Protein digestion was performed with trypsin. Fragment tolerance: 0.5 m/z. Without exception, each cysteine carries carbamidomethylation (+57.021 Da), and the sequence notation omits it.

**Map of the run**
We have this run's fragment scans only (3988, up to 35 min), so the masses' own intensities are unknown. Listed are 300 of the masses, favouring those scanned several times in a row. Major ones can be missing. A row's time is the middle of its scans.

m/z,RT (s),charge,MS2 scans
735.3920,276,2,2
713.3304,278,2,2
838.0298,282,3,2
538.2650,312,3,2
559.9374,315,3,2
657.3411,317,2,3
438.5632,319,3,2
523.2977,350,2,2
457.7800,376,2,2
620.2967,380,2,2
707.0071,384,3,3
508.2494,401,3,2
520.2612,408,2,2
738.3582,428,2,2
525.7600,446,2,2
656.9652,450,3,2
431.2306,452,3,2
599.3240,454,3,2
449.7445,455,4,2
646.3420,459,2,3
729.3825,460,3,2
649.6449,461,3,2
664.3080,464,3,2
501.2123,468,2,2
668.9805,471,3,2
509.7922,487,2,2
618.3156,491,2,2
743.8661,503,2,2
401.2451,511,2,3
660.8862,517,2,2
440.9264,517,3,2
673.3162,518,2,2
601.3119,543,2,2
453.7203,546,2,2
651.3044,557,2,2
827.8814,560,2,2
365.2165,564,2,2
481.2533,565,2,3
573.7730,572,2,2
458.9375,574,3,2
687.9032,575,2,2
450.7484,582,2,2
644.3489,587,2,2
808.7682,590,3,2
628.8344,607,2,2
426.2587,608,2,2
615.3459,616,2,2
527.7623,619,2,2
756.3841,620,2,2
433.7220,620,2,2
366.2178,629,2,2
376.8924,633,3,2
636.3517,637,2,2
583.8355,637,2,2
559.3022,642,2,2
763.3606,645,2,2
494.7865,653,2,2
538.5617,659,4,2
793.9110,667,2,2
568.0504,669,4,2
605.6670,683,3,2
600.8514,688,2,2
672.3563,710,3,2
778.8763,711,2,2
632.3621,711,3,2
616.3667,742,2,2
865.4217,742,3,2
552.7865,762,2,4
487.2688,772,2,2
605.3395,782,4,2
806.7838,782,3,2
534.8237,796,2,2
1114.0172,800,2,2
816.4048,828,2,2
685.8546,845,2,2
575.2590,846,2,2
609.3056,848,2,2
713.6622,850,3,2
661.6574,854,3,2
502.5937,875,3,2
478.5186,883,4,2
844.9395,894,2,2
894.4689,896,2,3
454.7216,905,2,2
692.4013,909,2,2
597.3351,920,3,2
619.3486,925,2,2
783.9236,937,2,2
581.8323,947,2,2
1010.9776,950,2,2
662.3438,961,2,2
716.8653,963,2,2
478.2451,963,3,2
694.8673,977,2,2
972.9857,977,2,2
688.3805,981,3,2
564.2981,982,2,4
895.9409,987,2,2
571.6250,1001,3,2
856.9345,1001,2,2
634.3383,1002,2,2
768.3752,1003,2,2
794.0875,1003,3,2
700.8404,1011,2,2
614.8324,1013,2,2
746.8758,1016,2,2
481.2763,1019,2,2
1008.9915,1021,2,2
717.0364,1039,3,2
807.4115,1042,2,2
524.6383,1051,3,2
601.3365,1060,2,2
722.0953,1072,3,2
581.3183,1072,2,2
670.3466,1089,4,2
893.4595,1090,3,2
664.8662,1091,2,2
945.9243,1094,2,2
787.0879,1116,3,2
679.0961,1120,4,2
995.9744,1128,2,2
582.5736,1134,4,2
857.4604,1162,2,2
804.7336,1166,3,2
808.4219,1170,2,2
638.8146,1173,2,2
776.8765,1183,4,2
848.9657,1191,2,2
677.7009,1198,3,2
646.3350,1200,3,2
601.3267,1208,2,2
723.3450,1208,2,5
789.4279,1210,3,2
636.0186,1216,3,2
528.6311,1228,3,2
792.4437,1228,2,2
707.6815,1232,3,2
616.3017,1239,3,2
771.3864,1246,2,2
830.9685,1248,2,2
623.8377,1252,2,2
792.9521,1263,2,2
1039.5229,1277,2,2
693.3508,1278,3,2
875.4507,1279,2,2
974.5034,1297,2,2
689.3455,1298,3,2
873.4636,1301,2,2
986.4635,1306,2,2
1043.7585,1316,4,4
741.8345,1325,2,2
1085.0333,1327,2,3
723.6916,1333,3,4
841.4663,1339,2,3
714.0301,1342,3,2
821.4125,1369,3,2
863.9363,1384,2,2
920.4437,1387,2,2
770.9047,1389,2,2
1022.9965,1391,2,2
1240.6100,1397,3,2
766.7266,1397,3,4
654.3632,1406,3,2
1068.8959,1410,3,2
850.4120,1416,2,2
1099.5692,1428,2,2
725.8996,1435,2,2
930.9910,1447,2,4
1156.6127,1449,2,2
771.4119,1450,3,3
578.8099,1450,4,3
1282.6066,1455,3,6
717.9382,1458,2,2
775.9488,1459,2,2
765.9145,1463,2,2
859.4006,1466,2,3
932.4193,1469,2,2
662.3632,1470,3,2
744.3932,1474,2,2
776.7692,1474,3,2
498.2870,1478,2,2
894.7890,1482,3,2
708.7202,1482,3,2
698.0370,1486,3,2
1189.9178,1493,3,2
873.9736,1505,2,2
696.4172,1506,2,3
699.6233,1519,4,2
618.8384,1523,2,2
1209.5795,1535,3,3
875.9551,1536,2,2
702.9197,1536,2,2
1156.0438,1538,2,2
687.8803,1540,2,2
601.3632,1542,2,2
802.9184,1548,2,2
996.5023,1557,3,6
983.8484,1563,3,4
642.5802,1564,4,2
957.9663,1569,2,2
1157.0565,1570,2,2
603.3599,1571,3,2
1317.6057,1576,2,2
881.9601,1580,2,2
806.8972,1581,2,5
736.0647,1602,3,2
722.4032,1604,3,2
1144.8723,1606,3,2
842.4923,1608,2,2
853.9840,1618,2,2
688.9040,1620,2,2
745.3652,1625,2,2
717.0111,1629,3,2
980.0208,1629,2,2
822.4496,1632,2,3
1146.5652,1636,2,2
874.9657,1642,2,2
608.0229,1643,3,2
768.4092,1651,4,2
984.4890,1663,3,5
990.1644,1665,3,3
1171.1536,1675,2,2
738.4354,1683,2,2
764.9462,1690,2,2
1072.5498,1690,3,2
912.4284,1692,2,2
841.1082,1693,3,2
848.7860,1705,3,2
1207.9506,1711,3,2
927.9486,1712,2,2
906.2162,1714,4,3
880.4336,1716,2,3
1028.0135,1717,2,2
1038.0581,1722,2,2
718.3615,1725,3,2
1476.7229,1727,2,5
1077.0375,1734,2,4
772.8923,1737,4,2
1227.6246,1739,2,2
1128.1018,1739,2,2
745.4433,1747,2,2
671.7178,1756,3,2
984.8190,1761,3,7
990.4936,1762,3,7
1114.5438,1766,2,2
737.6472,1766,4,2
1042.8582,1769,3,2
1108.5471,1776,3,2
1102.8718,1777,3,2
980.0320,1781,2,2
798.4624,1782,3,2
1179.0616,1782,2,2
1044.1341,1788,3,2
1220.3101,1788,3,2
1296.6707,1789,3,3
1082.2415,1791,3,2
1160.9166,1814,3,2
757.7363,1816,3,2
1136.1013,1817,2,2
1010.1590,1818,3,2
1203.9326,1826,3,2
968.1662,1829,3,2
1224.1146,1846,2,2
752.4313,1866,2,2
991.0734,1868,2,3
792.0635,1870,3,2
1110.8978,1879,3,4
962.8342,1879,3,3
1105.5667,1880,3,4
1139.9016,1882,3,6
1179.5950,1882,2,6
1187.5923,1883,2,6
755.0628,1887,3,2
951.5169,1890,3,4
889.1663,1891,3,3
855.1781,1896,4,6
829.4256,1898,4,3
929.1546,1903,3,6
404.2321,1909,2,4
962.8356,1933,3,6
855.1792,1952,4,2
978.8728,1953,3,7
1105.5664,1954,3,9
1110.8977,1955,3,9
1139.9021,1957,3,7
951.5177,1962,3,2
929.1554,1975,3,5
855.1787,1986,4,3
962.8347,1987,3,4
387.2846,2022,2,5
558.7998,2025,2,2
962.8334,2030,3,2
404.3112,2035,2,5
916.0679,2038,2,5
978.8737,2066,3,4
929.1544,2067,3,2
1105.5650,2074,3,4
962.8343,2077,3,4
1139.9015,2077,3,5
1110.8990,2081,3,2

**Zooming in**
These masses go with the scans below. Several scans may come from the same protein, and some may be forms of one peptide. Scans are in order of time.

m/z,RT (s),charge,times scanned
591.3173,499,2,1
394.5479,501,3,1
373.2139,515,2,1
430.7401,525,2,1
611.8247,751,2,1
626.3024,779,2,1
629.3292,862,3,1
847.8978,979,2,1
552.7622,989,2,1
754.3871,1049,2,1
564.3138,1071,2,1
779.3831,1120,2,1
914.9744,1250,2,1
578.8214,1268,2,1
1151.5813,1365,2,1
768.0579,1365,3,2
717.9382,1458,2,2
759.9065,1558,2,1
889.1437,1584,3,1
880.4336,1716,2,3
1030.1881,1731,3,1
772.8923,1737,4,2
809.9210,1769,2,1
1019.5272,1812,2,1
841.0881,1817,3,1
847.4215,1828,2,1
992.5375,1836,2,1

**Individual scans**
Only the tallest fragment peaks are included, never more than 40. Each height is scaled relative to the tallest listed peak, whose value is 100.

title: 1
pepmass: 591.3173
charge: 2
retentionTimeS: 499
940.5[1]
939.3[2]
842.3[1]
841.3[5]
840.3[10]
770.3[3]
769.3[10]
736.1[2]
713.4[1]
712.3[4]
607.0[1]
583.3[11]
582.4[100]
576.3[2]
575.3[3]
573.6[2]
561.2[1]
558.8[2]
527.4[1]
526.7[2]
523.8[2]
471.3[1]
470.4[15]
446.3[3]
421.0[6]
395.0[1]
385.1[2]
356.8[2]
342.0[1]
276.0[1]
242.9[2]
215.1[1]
Proposed sequence: ELVAGHEAVTR (prob. 0.99)
Source protein: DNA starvation/stationary phase protection protein (DEE74_18700, A0A1C0XDZ7, Ralstonia pickettii)
Identified fragments:
  421.0 y8(2+)
  446.3 y4
  470.4 y9(2+) or b5
  526.7 y10(2+)
  575.3 y5
  582.4 precursor-18(2+)
  712.3 y6
  713.4 y6 iso1
  736.1 b7
  769.3 y7
  770.3 y7 iso1
  840.3 y8
  841.3 y8 iso1
  939.3 y9
  940.5 y9 iso1

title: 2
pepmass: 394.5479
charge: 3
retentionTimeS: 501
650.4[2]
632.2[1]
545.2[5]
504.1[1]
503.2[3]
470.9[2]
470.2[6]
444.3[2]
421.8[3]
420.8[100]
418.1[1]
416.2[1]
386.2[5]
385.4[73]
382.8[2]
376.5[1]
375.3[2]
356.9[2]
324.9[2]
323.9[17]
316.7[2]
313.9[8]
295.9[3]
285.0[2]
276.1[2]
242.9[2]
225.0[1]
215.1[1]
Proposed sequence: ELVAGHEAVTR (prob. 0.99)
Source protein: DNA starvation/stationary phase protection protein (DEE74_18700, A0A1C0XDZ7, Ralstonia pickettii)
Identified fragments:
  242.9 b2
  313.9 y9(3+)
  323.9 b3-18
  385.4 y7(2+)
  420.8 y8(2+)

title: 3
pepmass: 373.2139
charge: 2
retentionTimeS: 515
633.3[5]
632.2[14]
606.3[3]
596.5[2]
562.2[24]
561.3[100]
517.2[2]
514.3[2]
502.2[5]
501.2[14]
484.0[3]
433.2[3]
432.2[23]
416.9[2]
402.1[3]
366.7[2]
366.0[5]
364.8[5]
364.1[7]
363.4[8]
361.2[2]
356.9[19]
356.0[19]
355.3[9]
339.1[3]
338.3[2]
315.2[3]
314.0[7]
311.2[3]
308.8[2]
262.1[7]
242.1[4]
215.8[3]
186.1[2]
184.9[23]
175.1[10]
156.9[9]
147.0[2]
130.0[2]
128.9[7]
Proposed sequence: IAEGLSR (prob. 0.75)
Source protein: DNA starvation/stationary phase protection protein (DEE74_18700, A0A1C0XDZ7, Ralstonia pickettii), if the peptide is right
Identified fragments:
  156.9 a2 or y1-18
  175.1 y1
  184.9 b2
  262.1 y2
  314.0 b3
  364.1 precursor-18(2+)
  432.2 y4
  433.2 y4 iso1
  561.3 y5
  562.2 y5 iso1
  632.2 y6
  633.3 y6 iso1

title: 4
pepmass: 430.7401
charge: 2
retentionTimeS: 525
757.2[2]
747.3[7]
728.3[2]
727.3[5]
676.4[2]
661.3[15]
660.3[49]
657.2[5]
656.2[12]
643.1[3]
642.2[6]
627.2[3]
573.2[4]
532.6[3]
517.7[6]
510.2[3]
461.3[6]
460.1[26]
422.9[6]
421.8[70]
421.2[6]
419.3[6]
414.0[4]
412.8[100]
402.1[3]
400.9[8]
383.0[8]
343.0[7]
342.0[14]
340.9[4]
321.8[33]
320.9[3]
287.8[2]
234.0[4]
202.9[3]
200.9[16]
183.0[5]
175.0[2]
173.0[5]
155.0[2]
Proposed sequence: LSSIPESK (prob. 0.99)
Source protein: DNA starvation/stationary phase protection protein (DEE74_18700, A0A1C0XDZ7, Ralstonia pickettii)
Identified fragments:
  173.0 a2
  183.0 b2-18
  200.9 b2
  234.0 y2
  321.8 y6-18(2+)
  421.8 precursor-18(2+)
  460.1 y4
  461.3 y4 iso1
  573.2 y5
  627.2 b6
  642.2 y6-18
  660.3 y6
  661.3 y6 iso1
  747.3 y7

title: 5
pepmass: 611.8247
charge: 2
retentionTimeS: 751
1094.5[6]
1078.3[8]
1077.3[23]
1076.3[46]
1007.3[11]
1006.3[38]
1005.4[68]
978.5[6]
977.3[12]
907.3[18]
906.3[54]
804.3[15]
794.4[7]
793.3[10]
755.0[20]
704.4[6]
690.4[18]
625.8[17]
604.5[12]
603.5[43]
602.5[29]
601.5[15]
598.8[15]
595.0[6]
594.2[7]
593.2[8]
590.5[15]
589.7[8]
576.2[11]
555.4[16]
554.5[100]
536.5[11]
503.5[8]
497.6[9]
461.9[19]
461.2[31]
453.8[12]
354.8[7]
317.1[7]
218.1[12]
Proposed sequence: DADRYTALVAK (prob. 0.99)
Source protein: Small ribosomal subunit protein uS15 (rpsO, B2U7R7, Ralstonia pickettii)
Identified fragments:
  218.1 y2
  317.1 y3
  453.8 b8(2+)
  461.2 y8(2+)
  554.5 y10(2+)
  593.2 a5
  704.4 b6-18
  793.3 b7
  906.3 b8
  907.3 b8 iso1
  977.3 a9
  1005.4 b9
  1006.3 b9 iso1
  1076.3 b10
  1077.3 b10 iso1

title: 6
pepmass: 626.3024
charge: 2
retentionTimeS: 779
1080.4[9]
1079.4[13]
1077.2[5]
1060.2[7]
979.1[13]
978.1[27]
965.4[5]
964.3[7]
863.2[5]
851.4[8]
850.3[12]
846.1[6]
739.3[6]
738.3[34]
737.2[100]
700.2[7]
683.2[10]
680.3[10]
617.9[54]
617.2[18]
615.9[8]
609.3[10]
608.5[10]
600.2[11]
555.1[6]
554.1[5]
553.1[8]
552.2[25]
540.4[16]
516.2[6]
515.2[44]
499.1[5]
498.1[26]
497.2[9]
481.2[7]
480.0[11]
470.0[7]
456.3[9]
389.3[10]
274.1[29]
Proposed sequence: TADNLGQYDVR (prob. 0.99)
Source protein: BMP family ABC transporter substrate-binding protein (GJQ57_08935, A0A7X2L9C7, Ralstonia pickettii)
Identified fragments:
  274.1 y2
  389.3 y3
  497.2 b5-18
  498.1 b5-17
  499.1 b5-17 iso1
  515.2 b5
  516.2 b5 iso1
  540.4 y9(2+)
  552.2 y4
  553.1 y4 iso1
  555.1 b6-17
  617.2 precursor-18(2+)
  680.3 y5
  683.2 b7-17
  700.2 b7
  737.2 y6
  738.3 y6 iso1
  850.3 y7
  851.4 y7 iso1
  863.2 b8
  964.3 y8
  965.4 y8 iso1
  1079.4 y9
  1080.4 y9 iso1

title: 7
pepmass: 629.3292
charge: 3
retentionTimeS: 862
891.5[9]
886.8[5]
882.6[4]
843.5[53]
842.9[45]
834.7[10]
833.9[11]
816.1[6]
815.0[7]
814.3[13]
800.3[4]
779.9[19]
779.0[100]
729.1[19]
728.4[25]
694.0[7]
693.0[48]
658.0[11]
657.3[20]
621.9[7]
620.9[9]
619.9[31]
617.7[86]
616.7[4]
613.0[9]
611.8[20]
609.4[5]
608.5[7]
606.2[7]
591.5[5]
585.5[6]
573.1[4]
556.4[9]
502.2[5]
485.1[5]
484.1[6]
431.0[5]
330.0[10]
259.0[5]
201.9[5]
Proposed sequence: NSGATAAAQINIGIADKDR (prob. 0.90)
Source protein: DNA starvation/stationary phase protection protein (DEE74_18700, A0A1C0XDZ7, Ralstonia pickettii)
Identified fragments:
  201.9 b2
  259.0 b3
  330.0 b4
  431.0 b5
  502.2 b6
  573.1 b7
  591.5 y18(3+)
  657.3 y12(2+)
  693.0 y13(2+)
  728.4 y14(2+)
  779.0 y15(2+)
  814.3 y16(2+)
  833.9 y17-18(2+)
  842.9 y17(2+)
  886.8 y18(2+)

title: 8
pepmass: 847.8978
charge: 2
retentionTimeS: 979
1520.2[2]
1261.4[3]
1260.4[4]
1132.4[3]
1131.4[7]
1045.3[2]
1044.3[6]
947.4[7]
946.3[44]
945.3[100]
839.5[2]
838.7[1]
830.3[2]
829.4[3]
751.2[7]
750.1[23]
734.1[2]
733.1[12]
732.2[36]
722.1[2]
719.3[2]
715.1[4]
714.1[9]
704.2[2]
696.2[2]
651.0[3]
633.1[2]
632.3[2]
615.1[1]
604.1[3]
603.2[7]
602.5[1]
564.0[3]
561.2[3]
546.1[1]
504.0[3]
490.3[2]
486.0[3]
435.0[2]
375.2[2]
Proposed sequence: TSFVESVPESAADAER (prob. 0.99)
Source protein: BMP family ABC transporter substrate-binding protein (GJQ57_08935, A0A7X2L9C7, Ralstonia pickettii)
Identified fragments:
  435.0 b4
  490.3 y4
  546.1 b5-18
  561.2 y5
  564.0 b5
  633.1 b6-18
  651.0 b6
  719.3 y7
  732.2 b7-18
  733.1 b7-18 iso1
  750.1 b7
  751.2 b7 iso1
  829.4 b8-18
  945.3 y9
  946.3 y9 iso1
  1044.3 y10
  1131.4 y11
  1132.4 y11 iso1
  1260.4 y12
  1261.4 y12 iso1

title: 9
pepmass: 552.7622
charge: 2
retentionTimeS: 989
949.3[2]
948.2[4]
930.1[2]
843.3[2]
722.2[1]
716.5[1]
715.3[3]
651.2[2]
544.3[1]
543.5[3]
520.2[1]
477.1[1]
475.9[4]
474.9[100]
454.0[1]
Proposed sequence: GVPEAMDMVR (prob. 0.99)
Source protein: DNA starvation/stationary phase protection protein (DEE74_18700, A0A1C0XDZ7, Ralstonia pickettii)
Identified fragments:
  454.0 b5
  474.9 y8(2+)
  543.5 precursor-18(2+)
  948.2 y8
  949.3 y8 iso1

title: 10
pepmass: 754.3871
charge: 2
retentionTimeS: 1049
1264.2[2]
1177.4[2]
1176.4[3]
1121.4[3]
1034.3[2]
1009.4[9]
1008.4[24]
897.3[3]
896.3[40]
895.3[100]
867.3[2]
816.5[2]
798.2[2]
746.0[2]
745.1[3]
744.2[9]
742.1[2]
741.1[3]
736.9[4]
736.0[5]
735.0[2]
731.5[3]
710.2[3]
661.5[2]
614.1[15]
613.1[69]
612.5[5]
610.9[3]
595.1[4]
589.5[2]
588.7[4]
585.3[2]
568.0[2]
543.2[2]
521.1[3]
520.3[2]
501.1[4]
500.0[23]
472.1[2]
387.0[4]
Proposed sequence: DAEAIIPGPTPDSPK (prob. 0.99)
Source protein: Catalase-peroxidase (katG, B2UBU5, Ralstonia pickettii)
Identified fragments:
  387.0 b4
  472.1 a5
  500.0 b5
  501.1 b5 iso1
  585.3 a6
  595.1 b6-18
  613.1 b6
  614.1 b6 iso1
  710.2 b7
  741.1 y7
  742.1 y7 iso1
  798.2 y8
  895.3 y9
  896.3 y9 iso1
  1008.4 y10
  1009.4 y10 iso1
  1034.3 a11
  1121.4 y11
  1177.4 b12

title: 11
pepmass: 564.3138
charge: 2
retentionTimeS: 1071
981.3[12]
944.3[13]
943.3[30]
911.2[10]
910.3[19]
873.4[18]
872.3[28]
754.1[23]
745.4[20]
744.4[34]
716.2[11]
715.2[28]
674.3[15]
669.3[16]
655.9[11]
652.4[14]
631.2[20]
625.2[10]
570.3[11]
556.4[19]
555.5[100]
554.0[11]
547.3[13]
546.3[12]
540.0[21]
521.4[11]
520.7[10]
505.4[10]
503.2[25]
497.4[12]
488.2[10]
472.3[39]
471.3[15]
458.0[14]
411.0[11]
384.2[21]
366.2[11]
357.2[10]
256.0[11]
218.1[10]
Proposed sequence: SPAGALQWVAK (prob. 0.99)
Source protein: Catalase-peroxidase (katG, B2UBU5, Ralstonia pickettii)
Identified fragments:
  218.1 y2
  256.0 b3
  384.2 b5
  472.3 y9(2+)
  503.2 y4
  520.7 y10(2+)
  555.5 precursor-18(2+)
  625.2 b7
  631.2 y5
  744.4 y6
  745.4 y6 iso1
  872.3 y8
  873.4 y8 iso1
  910.3 b9
  911.2 b9 iso1
  943.3 y9
  944.3 y9 iso1
  981.3 b10

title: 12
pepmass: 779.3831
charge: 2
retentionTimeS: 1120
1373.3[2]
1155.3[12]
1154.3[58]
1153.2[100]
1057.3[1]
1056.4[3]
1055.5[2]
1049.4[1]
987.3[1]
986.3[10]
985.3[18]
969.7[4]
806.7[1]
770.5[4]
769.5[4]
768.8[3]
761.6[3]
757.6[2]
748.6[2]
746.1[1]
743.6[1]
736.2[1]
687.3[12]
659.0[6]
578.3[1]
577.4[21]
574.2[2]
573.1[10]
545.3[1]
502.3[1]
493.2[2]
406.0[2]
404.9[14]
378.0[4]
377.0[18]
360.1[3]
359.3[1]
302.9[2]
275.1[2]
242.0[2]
Proposed sequence: ALGYPAPGSYSEFAK (prob. 0.90)
Source protein: DNA starvation/stationary phase protection protein (DEE74_18700, A0A1C0XDZ7, Ralstonia pickettii)
Identified fragments:
  242.0 b3
  377.0 a4
  404.9 b4
  406.0 b4 iso1
  573.1 b6
  574.2 b6 iso1
  577.4 y11(2+)
  687.3 y13(2+)
  770.5 precursor-18(2+)
  985.3 y9
  986.3 y9 iso1
  1056.4 y10
  1057.3 y10 iso1
  1153.2 y11
  1154.3 y11 iso1

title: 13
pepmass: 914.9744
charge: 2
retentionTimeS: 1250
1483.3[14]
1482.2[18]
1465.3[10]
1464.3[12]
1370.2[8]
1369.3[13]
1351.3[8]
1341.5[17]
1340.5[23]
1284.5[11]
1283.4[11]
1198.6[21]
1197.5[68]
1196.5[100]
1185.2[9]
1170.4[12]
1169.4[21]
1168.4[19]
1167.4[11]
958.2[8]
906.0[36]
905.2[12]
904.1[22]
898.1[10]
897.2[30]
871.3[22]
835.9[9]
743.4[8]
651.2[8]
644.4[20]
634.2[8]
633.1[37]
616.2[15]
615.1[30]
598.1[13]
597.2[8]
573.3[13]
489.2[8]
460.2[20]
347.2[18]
Proposed sequence: SANDTGSPEVQVALLTAR (prob. 0.99)
Source protein: Small ribosomal subunit protein uS15 (rpsO, B2U7R7, Ralstonia pickettii)
Identified fragments:
  347.2 y3
  460.2 y4
  489.2 b5
  573.3 y5
  615.1 b7-18
  633.1 b7
  634.2 b7 iso1
  644.4 y6
  743.4 y7
  835.9 y16(2+)
  871.3 y8
  906.0 precursor-18(2+)
  958.2 b10
  1167.4 b12-18
  1168.4 b12-17
  1185.2 b12
  1196.5 y11
  1197.5 y11 iso1
  1283.4 y12
  1340.5 y13
  1341.5 y13 iso1
  1351.3 b14-18
  1369.3 b14
  1370.2 b14 iso1

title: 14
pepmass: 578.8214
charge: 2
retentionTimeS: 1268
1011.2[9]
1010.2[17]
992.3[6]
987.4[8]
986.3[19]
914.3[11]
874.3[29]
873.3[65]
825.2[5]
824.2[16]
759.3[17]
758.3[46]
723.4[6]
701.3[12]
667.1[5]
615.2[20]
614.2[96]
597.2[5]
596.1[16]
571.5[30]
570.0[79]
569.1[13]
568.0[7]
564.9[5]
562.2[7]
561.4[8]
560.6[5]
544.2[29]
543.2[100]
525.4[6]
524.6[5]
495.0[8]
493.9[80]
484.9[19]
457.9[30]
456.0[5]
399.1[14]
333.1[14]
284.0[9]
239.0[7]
Proposed sequence: GIIDGSAPIWK (prob. 0.99)
Source protein: BMP family ABC transporter substrate-binding protein (GJQ57_08935, A0A7X2L9C7, Ralstonia pickettii)
Identified fragments:
  284.0 b3
  333.1 y2
  399.1 b4
  456.0 b5
  493.9 y9(2+)
  543.2 y4 or b6
  570.0 precursor-18(2+)
  596.1 b7-18
  614.2 y5
  615.2 y5 iso1
  701.3 y6
  758.3 y7
  759.3 y7 iso1
  824.2 b9
  825.2 b9 iso1
  873.3 y8
  874.3 y8 iso1
  986.3 y9
  987.4 y9 iso1
  992.3 b10-18

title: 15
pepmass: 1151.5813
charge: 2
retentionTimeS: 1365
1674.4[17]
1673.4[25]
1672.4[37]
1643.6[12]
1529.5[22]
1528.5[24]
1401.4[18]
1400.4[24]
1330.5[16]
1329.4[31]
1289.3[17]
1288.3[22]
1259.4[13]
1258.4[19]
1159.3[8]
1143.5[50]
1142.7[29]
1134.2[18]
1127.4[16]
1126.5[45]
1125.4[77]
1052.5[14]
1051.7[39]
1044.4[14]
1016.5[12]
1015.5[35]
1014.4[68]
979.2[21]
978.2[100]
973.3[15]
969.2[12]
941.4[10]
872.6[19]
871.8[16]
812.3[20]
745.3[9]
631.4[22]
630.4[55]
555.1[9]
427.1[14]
Proposed sequence: SLFPDVDKAADEPTADLLTQR (prob. 0.99)
Source protein: DNA starvation/stationary phase protection protein (DEE74_18700, A0A1C0XDZ7, Ralstonia pickettii)
Identified fragments:
  427.1 b4-18
  630.4 y5
  631.4 y5 iso1
  745.3 y6
  871.8 y16(2+)
  973.3 b9
  978.2 y18(2+)
  1014.4 y9
  1015.5 y9 iso1
  1044.4 b10
  1051.7 y19(2+)
  1143.5 y10
  1159.3 b11
  1258.4 y11
  1259.4 y11 iso1
  1288.3 b12
  1289.3 b12 iso1
  1329.4 y12
  1330.5 y12 iso1
  1400.4 y13
  1401.4 y13 iso1
  1528.5 y14
  1529.5 y14 iso1
  1643.6 y15
  1672.4 b16
  1673.4 b16 iso1

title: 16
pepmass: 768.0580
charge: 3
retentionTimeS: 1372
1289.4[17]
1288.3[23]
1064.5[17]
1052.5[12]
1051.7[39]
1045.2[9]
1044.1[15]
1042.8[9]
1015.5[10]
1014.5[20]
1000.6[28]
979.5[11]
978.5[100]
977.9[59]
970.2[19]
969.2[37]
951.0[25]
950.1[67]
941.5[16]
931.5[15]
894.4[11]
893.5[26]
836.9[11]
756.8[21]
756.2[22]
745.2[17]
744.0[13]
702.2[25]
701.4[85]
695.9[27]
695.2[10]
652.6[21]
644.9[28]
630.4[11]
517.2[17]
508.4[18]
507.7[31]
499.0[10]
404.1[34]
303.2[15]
The same neutral mass as scan 15, at another charge and at about the same time. The peaks in common include that scan's y5, y6, y9, y18(2+) and y19(2+).
Proposed sequence: SLFPDVDKAADEPTADLLTQR (prob. 0.99)
Source protein: DNA starvation/stationary phase protection protein (DEE74_18700, A0A1C0XDZ7, Ralstonia pickettii)
Identified fragments:
  303.2 y2
  404.1 y3
  507.7 y9(2+)
  517.2 y4
  630.4 y5
  644.9 b12(2+)
  652.6 y18(3+)
  744.0 b14(2+)
  745.2 y6
  836.9 b16(2+)
  893.5 b17(2+)
  941.5 b18-17(2+) or b18-18(2+)
  950.1 b18(2+)
  977.9 y18(2+)
  1000.6 b19(2+)
  1014.5 y9
  1015.5 y9 iso1
  1051.7 y19(2+)
  1064.5 b20(2+)

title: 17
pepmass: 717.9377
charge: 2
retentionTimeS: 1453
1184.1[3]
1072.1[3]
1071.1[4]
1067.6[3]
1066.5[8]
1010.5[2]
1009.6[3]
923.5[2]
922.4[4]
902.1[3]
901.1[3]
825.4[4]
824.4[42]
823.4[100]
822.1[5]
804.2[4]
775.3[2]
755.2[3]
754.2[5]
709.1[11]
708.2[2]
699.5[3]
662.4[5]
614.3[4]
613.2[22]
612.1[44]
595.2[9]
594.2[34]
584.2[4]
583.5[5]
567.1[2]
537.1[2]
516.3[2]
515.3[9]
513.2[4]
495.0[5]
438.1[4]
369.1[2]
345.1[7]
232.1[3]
Proposed sequence: LGVVGSVPIPEVIR (prob. 0.99)
Source protein: BMP family ABC transporter substrate-binding protein (GJQ57_08935, A0A7X2L9C7, Ralstonia pickettii)
Identified fragments:
  495.0 b6-18
  513.2 b6
  583.5 y11(2+)
  594.2 b7-18
  595.2 b7-18 iso1
  612.1 b7
  823.4 y7
  824.4 y7 iso1
  922.4 y8
  923.5 y8 iso1
  1009.6 y9
  1010.5 y9 iso1
  1066.5 y10
  1067.6 y10 iso1

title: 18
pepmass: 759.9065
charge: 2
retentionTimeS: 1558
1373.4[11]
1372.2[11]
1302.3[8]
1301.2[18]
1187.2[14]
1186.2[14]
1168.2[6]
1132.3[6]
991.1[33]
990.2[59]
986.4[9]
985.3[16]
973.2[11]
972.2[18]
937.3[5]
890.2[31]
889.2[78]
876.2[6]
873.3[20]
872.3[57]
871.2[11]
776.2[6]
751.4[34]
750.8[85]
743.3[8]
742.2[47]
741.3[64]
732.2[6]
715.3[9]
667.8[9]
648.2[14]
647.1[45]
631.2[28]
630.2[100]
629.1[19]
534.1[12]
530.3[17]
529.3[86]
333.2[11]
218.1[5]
Proposed sequence: ALSDFLLETPVDAK (prob. 0.99)
Source protein: DNA gyrase subunit B (gyrB, A0A7X2LBT3, Ralstonia pickettii)
Identified fragments:
  218.1 y2
  333.2 y3
  529.3 y5
  530.3 y5 iso1
  534.1 b5
  629.1 b6-18
  630.2 y6
  631.2 y6 iso1
  647.1 b6
  648.2 b6 iso1
  667.8 y12(2+)
  715.3 y13-18(2+)
  732.2 a7
  750.8 precursor-18(2+)
  871.2 b8-18
  872.3 y8
  873.3 y8 iso1
  889.2 b8
  890.2 b8 iso1
  972.2 b9-18
  973.2 b9-18 iso1
  985.3 y9
  986.4 y9 iso1
  990.2 b9
  991.1 b9 iso1
  1132.3 y10
  1168.2 b11-18
  1186.2 b11

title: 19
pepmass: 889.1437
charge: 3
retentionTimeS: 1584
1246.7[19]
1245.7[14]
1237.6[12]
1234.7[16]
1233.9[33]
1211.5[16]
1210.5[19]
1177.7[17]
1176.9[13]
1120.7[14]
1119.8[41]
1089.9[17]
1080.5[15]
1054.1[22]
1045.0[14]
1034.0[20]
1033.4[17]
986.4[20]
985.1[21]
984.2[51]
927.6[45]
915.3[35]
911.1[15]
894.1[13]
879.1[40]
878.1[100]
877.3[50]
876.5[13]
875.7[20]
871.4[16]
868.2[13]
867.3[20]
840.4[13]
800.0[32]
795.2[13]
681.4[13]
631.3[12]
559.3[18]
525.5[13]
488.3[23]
Proposed sequence: QALDTAVLVRPDGTEIAGDALAELAR (prob. 0.99)
Source protein: DNA gyrase subunit B (gyrB, A0A7X2LBT3, Ralstonia pickettii)
Identified fragments:
  488.3 y4
  559.3 y5
  800.0 y16(2+)
  840.4 b16(2+) or y8-18
  878.1 y17(2+)
  915.3 y9
  927.6 y18(2+)
  984.2 y19(2+)
  986.4 y10
  1034.0 y20(2+)
  1045.0 b21-18(2+)
  1054.1 b21(2+)
  1080.5 b22-18(2+)
  1089.9 b22(2+)
  1119.8 y22(2+)
  1176.9 y23(2+)
  1210.5 b24(2+) or y12-18
  1233.9 y24(2+)

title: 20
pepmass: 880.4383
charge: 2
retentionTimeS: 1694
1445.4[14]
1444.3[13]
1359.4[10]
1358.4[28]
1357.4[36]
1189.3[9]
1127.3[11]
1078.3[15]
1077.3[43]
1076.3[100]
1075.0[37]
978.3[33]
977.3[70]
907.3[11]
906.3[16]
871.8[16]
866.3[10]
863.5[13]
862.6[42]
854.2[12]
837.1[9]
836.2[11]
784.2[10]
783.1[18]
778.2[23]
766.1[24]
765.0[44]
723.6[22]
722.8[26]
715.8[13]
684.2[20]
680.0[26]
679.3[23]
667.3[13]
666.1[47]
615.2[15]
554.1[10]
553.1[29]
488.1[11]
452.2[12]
Proposed sequence: EWSPAIVAQYYFGTK (prob. 0.99)
Source protein: OmpW family protein (DEE74_18130, A0A2P4RHR4, Ralstonia pickettii)
Identified fragments:
  452.2 y4
  553.1 b5-18
  554.1 b5-18 iso1
  615.2 y5
  666.1 b6-18
  667.3 b6-18 iso1
  679.3 y12(2+)
  684.2 b6
  722.8 y13(2+)
  778.2 y6
  783.1 b7
  784.2 b7 iso1
  836.2 b8-18
  854.2 b8
  906.3 y7
  907.3 y7 iso1
  977.3 y8
  978.3 y8 iso1
  1076.3 y9
  1077.3 y9 iso1
  1127.3 b10-18
  1189.3 y10
  1357.4 y12
  1358.4 y12 iso1
  1444.3 y13
  1445.4 y13 iso1

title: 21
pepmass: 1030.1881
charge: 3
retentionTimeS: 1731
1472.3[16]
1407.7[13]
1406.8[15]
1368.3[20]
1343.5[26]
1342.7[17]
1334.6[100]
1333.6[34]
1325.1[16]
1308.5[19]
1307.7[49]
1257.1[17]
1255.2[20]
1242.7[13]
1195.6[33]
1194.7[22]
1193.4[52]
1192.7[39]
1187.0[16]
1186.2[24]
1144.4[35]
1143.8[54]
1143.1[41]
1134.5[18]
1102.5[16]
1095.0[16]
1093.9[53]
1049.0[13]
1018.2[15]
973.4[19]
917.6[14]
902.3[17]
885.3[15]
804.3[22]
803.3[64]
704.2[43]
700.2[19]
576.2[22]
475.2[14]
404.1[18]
Proposed sequence: EAATTLIGQGVDVLMQNTDSAAVVQTAQEK (prob. 0.90)
Source protein: BMP family ABC transporter substrate-binding protein (GJQ57_08935, A0A7X2L9C7, Ralstonia pickettii)
Identified fragments:
  404.1 y3
  475.2 y4
  576.2 y5
  700.2 b7
  704.2 y6
  803.3 y7
  804.3 y7 iso1
  885.3 b9
  902.3 y8
  917.6 y17(2+)
  973.4 y9
  1093.9 b22(2+)
  1102.5 y21(2+)
  1134.5 b23-18(2+)
  1143.8 b23(2+)
  1186.2 y23-18(2+)
  1193.4 b24(2+)
  1242.7 y24-18(2+)
  1257.1 b25(2+)
  1307.7 b26(2+)
  1343.5 b27(2+)

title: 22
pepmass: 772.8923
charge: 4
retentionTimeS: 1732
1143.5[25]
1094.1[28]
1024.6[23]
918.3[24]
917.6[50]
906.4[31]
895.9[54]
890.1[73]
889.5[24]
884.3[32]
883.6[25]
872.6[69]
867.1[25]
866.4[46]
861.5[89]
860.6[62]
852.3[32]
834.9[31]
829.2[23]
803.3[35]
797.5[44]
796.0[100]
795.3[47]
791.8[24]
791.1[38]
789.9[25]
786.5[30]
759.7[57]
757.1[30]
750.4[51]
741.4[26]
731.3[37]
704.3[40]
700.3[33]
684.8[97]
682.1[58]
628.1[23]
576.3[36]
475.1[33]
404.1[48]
The same neutral mass as scan 21, in a different charge state and at about the same time. The peaks in common include that scan's b22(2+), b23(2+), y3, y4, y5, y6, y7 and y17(2+).
Proposed sequence: EAATTLIGQGVDVLMQNTDSAAVVQTAQEK (prob. 0.90)
Source protein: BMP family ABC transporter substrate-binding protein (GJQ57_08935, A0A7X2L9C7, Ralstonia pickettii)
Identified fragments:
  404.1 y3
  475.1 y4
  576.3 y5
  700.3 b7
  704.3 y6
  731.3 y14(2+)
  741.4 b15-18(2+)
  750.4 b15(2+)
  786.5 y15-18(2+)
  795.3 y15(2+)
  803.3 y7
  917.6 y17(2+)
  1024.6 y19(2+)
  1094.1 b22(2+)
  1143.5 b23(2+)

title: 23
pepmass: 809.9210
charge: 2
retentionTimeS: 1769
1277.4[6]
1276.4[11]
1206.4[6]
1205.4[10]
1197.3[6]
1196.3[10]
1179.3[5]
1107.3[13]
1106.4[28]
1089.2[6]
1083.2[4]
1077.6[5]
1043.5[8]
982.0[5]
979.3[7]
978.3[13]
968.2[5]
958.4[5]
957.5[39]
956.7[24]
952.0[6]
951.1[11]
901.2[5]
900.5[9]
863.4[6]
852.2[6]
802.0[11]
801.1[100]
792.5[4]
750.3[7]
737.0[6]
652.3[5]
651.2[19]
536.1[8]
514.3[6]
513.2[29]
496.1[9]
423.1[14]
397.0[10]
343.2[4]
Proposed sequence: QDVAVQDLVDIFEK (prob. 0.99)
Source protein: Phenylalanine--tRNA ligase beta subunit (pheT, A0ABN9I0X4, Ralstonia pickettii)
Identified fragments:
  343.2 b3
  397.0 b4-17
  423.1 y3
  496.1 b5-17
  513.2 b5
  514.3 b5 iso1
  536.1 y4
  651.2 y5
  652.3 y5 iso1
  750.3 y6
  801.1 precursor-18(2+)
  852.2 b8-17
  863.4 y7
  951.1 b9-17
  952.0 b9-17 iso1
  968.2 b9
  978.3 y8
  979.3 y8 iso1
  1083.2 b10
  1089.2 y9-17
  1106.4 y9
  1107.3 y9 iso1
  1179.3 b11-17
  1196.3 b11
  1197.3 b11 iso1
  1205.4 y10
  1206.4 y10 iso1
  1276.4 y11
  1277.4 y11 iso1

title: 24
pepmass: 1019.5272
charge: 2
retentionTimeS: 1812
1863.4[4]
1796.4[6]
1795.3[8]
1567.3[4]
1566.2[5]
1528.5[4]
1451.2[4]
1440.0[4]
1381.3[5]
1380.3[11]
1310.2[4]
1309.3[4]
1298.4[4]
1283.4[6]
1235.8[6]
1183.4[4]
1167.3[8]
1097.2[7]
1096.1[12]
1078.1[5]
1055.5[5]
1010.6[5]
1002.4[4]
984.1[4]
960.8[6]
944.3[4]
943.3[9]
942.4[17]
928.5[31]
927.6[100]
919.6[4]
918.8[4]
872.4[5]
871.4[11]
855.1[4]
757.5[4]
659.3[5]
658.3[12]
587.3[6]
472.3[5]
Proposed sequence: IAPDLDDDQIANVADALLR (prob. 0.99)
Source protein: Dihydroorotate dehydrogenase (quinone) (pyrD, A0ABN9I426, Ralstonia pickettii)
Identified fragments:
  472.3 y4
  587.3 y5
  658.3 y6
  659.3 y6 iso1
  757.5 y7
  855.1 b8
  871.4 y8
  872.4 y8 iso1
  927.6 y17(2+)
  942.4 y9
  943.3 y9 iso1
  1010.6 precursor-18(2+)
  1055.5 y10
  1096.1 b10
  1097.2 b10 iso1
  1167.3 b11
  1183.4 y11
  1380.3 b13
  1381.3 b13 iso1
  1528.5 y14

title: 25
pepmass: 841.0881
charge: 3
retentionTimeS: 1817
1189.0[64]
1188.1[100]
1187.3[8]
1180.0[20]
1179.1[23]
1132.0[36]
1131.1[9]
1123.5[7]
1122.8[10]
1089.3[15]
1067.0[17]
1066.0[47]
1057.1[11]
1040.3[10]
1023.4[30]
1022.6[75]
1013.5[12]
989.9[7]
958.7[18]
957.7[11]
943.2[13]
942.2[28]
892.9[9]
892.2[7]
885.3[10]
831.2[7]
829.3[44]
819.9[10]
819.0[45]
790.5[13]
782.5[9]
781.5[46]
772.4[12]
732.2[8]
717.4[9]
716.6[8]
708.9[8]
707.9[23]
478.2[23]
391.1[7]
Proposed sequence: DLATQGNKVIFGTSFGFMESMLK (prob. 0.99)
Source protein: BMP family ABC transporter substrate-binding protein (GJQ57_08935, A0A7X2L9C7, Ralstonia pickettii)
Identified fragments:
  391.1 y3
  478.2 y4
  707.9 b14-18(2+) or y19(3+)
  716.6 b14(2+)
  732.2 y13-18(2+)
  781.5 b15-18(2+)
  790.5 b15(2+)
  819.0 b16(2+)
  885.3 y7
  892.9 b17(2+)
  942.2 y8
  943.2 y8 iso1
  957.7 b18(2+)
  1013.5 b19-18(2+)
  1022.6 b19(2+)
  1040.3 b10
  1057.1 b20-18(2+)
  1066.0 b20(2+)
  1089.3 y9
  1132.0 b21(2+)
  1179.1 b22-18(2+)
  1187.3 b11
  1188.1 b22(2+)

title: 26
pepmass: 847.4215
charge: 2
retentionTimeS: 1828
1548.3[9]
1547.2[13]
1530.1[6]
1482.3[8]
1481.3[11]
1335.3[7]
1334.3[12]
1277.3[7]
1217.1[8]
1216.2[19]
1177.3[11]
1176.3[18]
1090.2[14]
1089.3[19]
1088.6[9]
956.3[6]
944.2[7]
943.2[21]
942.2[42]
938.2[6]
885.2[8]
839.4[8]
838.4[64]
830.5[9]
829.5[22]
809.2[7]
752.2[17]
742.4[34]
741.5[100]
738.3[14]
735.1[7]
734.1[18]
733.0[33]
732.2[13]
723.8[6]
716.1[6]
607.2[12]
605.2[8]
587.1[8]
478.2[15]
Compared with scan 25, the neutral mass is about 827.41 Da lighter. Recurring here: that scan's y4, y7, y8 and y9.
Proposed sequence: VIFGTSFGFMESMLK (prob. 0.99)
Source protein: BMP family ABC transporter substrate-binding protein (GJQ57_08935, A0A7X2L9C7, Ralstonia pickettii)
Identified fragments:
  478.2 y4
  587.1 b6-18
  605.2 b6
  607.2 y5
  732.2 y13-18(2+)
  738.3 y6
  741.5 y13(2+)
  752.2 b7
  809.2 b8
  838.4 precursor-18(2+)
  885.2 y7
  938.2 b9-18
  942.2 y8
  943.2 y8 iso1
  956.3 b9
  1089.3 y9
  1090.2 y9 iso1
  1176.3 y10
  1177.3 y10 iso1
  1216.2 b11
  1217.1 b11 iso1
  1277.3 y11
  1334.3 y12
  1335.3 y12 iso1
  1481.3 y13
  1482.3 y13 iso1

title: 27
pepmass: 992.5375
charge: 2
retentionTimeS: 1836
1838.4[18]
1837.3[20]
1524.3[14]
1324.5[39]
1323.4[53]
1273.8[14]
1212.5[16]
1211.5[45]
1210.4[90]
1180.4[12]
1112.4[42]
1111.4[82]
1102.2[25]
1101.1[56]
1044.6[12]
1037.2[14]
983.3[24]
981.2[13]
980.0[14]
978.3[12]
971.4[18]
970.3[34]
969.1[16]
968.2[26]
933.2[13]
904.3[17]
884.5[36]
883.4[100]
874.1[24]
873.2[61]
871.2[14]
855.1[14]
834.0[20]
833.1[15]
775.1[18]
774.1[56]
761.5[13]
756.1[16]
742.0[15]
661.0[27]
Proposed sequence: MEDDAVIVLDPVNLSLIK (prob. 0.90)
Source protein: Aspartate-semialdehyde dehydrogenase (asd, A0A7X2LAU4, Ralstonia pickettii)
Identified fragments:
  661.0 b6
  756.1 b7-18
  774.1 b7
  775.1 b7 iso1
  855.1 b8-18
  873.2 b8
  874.1 b8 iso1
  883.4 y8
  884.5 y8 iso1
  968.2 b9-18
  969.1 b9-18 iso1
  981.2 y9-17
  983.3 precursor-18(2+)
  1101.1 b10
  1102.2 b10 iso1
  1111.4 y10
  1112.4 y10 iso1
  1180.4 b11-18
  1210.4 y11
  1211.5 y11 iso1
  1323.4 y12
  1324.5 y12 iso1
  1524.3 b14

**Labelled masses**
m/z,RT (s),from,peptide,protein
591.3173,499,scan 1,ELVAGHEAVTR,DNA starvation/stationary phase protection protein (A0A1C0XDZ7)
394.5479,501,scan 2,ELVAGHEAVTR,DNA starvation/stationary phase protection protein (A0A1C0XDZ7)
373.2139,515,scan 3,IAEGLSR (uncertain),"DNA starvation/stationary phase protection protein (A0A1C0XDZ7), if the peptide is right"
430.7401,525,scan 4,LSSIPESK,DNA starvation/stationary phase protection protein (A0A1C0XDZ7)
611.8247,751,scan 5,DADRYTALVAK,rpsO
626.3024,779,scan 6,TADNLGQYDVR,BMP family ABC transporter substrate-binding protein (A0A7X2L9C7)
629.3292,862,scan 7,NSGATAAAQINIGIADKDR,DNA starvation/stationary phase protection protein (A0A1C0XDZ7)
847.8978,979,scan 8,TSFVESVPESAADAER,BMP family ABC transporter substrate-binding protein (A0A7X2L9C7)
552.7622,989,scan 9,GVPEAMDMVR,DNA starvation/stationary phase protection protein (A0A1C0XDZ7)
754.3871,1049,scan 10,DAEAIIPGPTPDSPK,katG
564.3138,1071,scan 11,SPAGALQWVAK,katG
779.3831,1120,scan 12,ALGYPAPGSYSEFAK,DNA starvation/stationary phase protection protein (A0A1C0XDZ7)
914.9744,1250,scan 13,SANDTGSPEVQVALLTAR,rpsO
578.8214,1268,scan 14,GIIDGSAPIWK,BMP family ABC transporter substrate-binding protein (A0A7X2L9C7)
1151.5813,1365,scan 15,SLFPDVDKAADEPTADLLTQR,DNA starvation/stationary phase protection protein (A0A1C0XDZ7)
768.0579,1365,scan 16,SLFPDVDKAADEPTADLLTQR,DNA starvation/stationary phase protection protein (A0A1C0XDZ7)
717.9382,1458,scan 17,LGVVGSVPIPEVIR,BMP family ABC transporter substrate-binding protein (A0A7X2L9C7)
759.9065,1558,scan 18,ALSDFLLETPVDAK,gyrB
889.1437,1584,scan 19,QALDTAVLVRPDGTEIAGDALAELAR,gyrB
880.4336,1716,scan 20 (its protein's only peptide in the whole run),EWSPAIVAQYYFGTK,OmpW family protein (A0A2P4RHR4) (rests on one peptide)
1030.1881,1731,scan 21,EAATTLIGQGVDVLMQNTDSAAVVQTAQEK,BMP family ABC transporter substrate-binding protein (A0A7X2L9C7)
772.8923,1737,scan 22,EAATTLIGQGVDVLMQNTDSAAVVQTAQEK,BMP family ABC transporter substrate-binding protein (A0A7X2L9C7)
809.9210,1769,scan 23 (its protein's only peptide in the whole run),QDVAVQDLVDIFEK,pheT (rests on one peptide)
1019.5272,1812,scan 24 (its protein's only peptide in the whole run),IAPDLDDDQIANVADALLR,pyrD (rests on one peptide)
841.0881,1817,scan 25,DLATQGNKVIFGTSFGFMESMLK,BMP family ABC transporter substrate-binding protein (A0A7X2L9C7)
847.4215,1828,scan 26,VIFGTSFGFMESMLK,BMP family ABC transporter substrate-binding protein (A0A7X2L9C7)
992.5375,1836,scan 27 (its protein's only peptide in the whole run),MEDDAVIVLDPVNLSLIK,asd (rests on one peptide)

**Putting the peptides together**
- Scans 1, 2, 4, 7, 9, 12, 15 and 16: 6 peptides of DNA starvation/stationary phase protection protein (DEE74_18700, A0A1C0XDZ7, Ralstonia pickettii). These scans cover residues 5-23, 83-126 and 130-150 of its 166 residues. Scan 3 may belong here too.
- Scans 5 and 13: 2 peptides of Small ribosomal subunit protein uS15 (rpsO, B2U7R7, Ralstonia pickettii). These scans cover residues 18-35 and 74-84 of its 89 residues.
- Scans 6, 8, 14, 17, 21, 22, 25 and 26: 7 peptides of BMP family ABC transporter substrate-binding protein (GJQ57_08935, A0A7X2L9C7, Ralstonia pickettii). These scans cover residues 90-105, 109-131, 149-159, 180-193, 227-256 and 336-346 of its 385 residues.
- Scans 10 and 11: 2 peptides of Catalase-peroxidase (katG, B2UBU5, Ralstonia pickettii). These scans cover residues 339-364 of its 721 residues.
- Scans 18 and 19: 2 peptides of DNA gyrase subunit B (gyrB, A0A7X2LBT3, Ralstonia pickettii). These scans cover residues 388-401 and 591-616 of its 842 residues.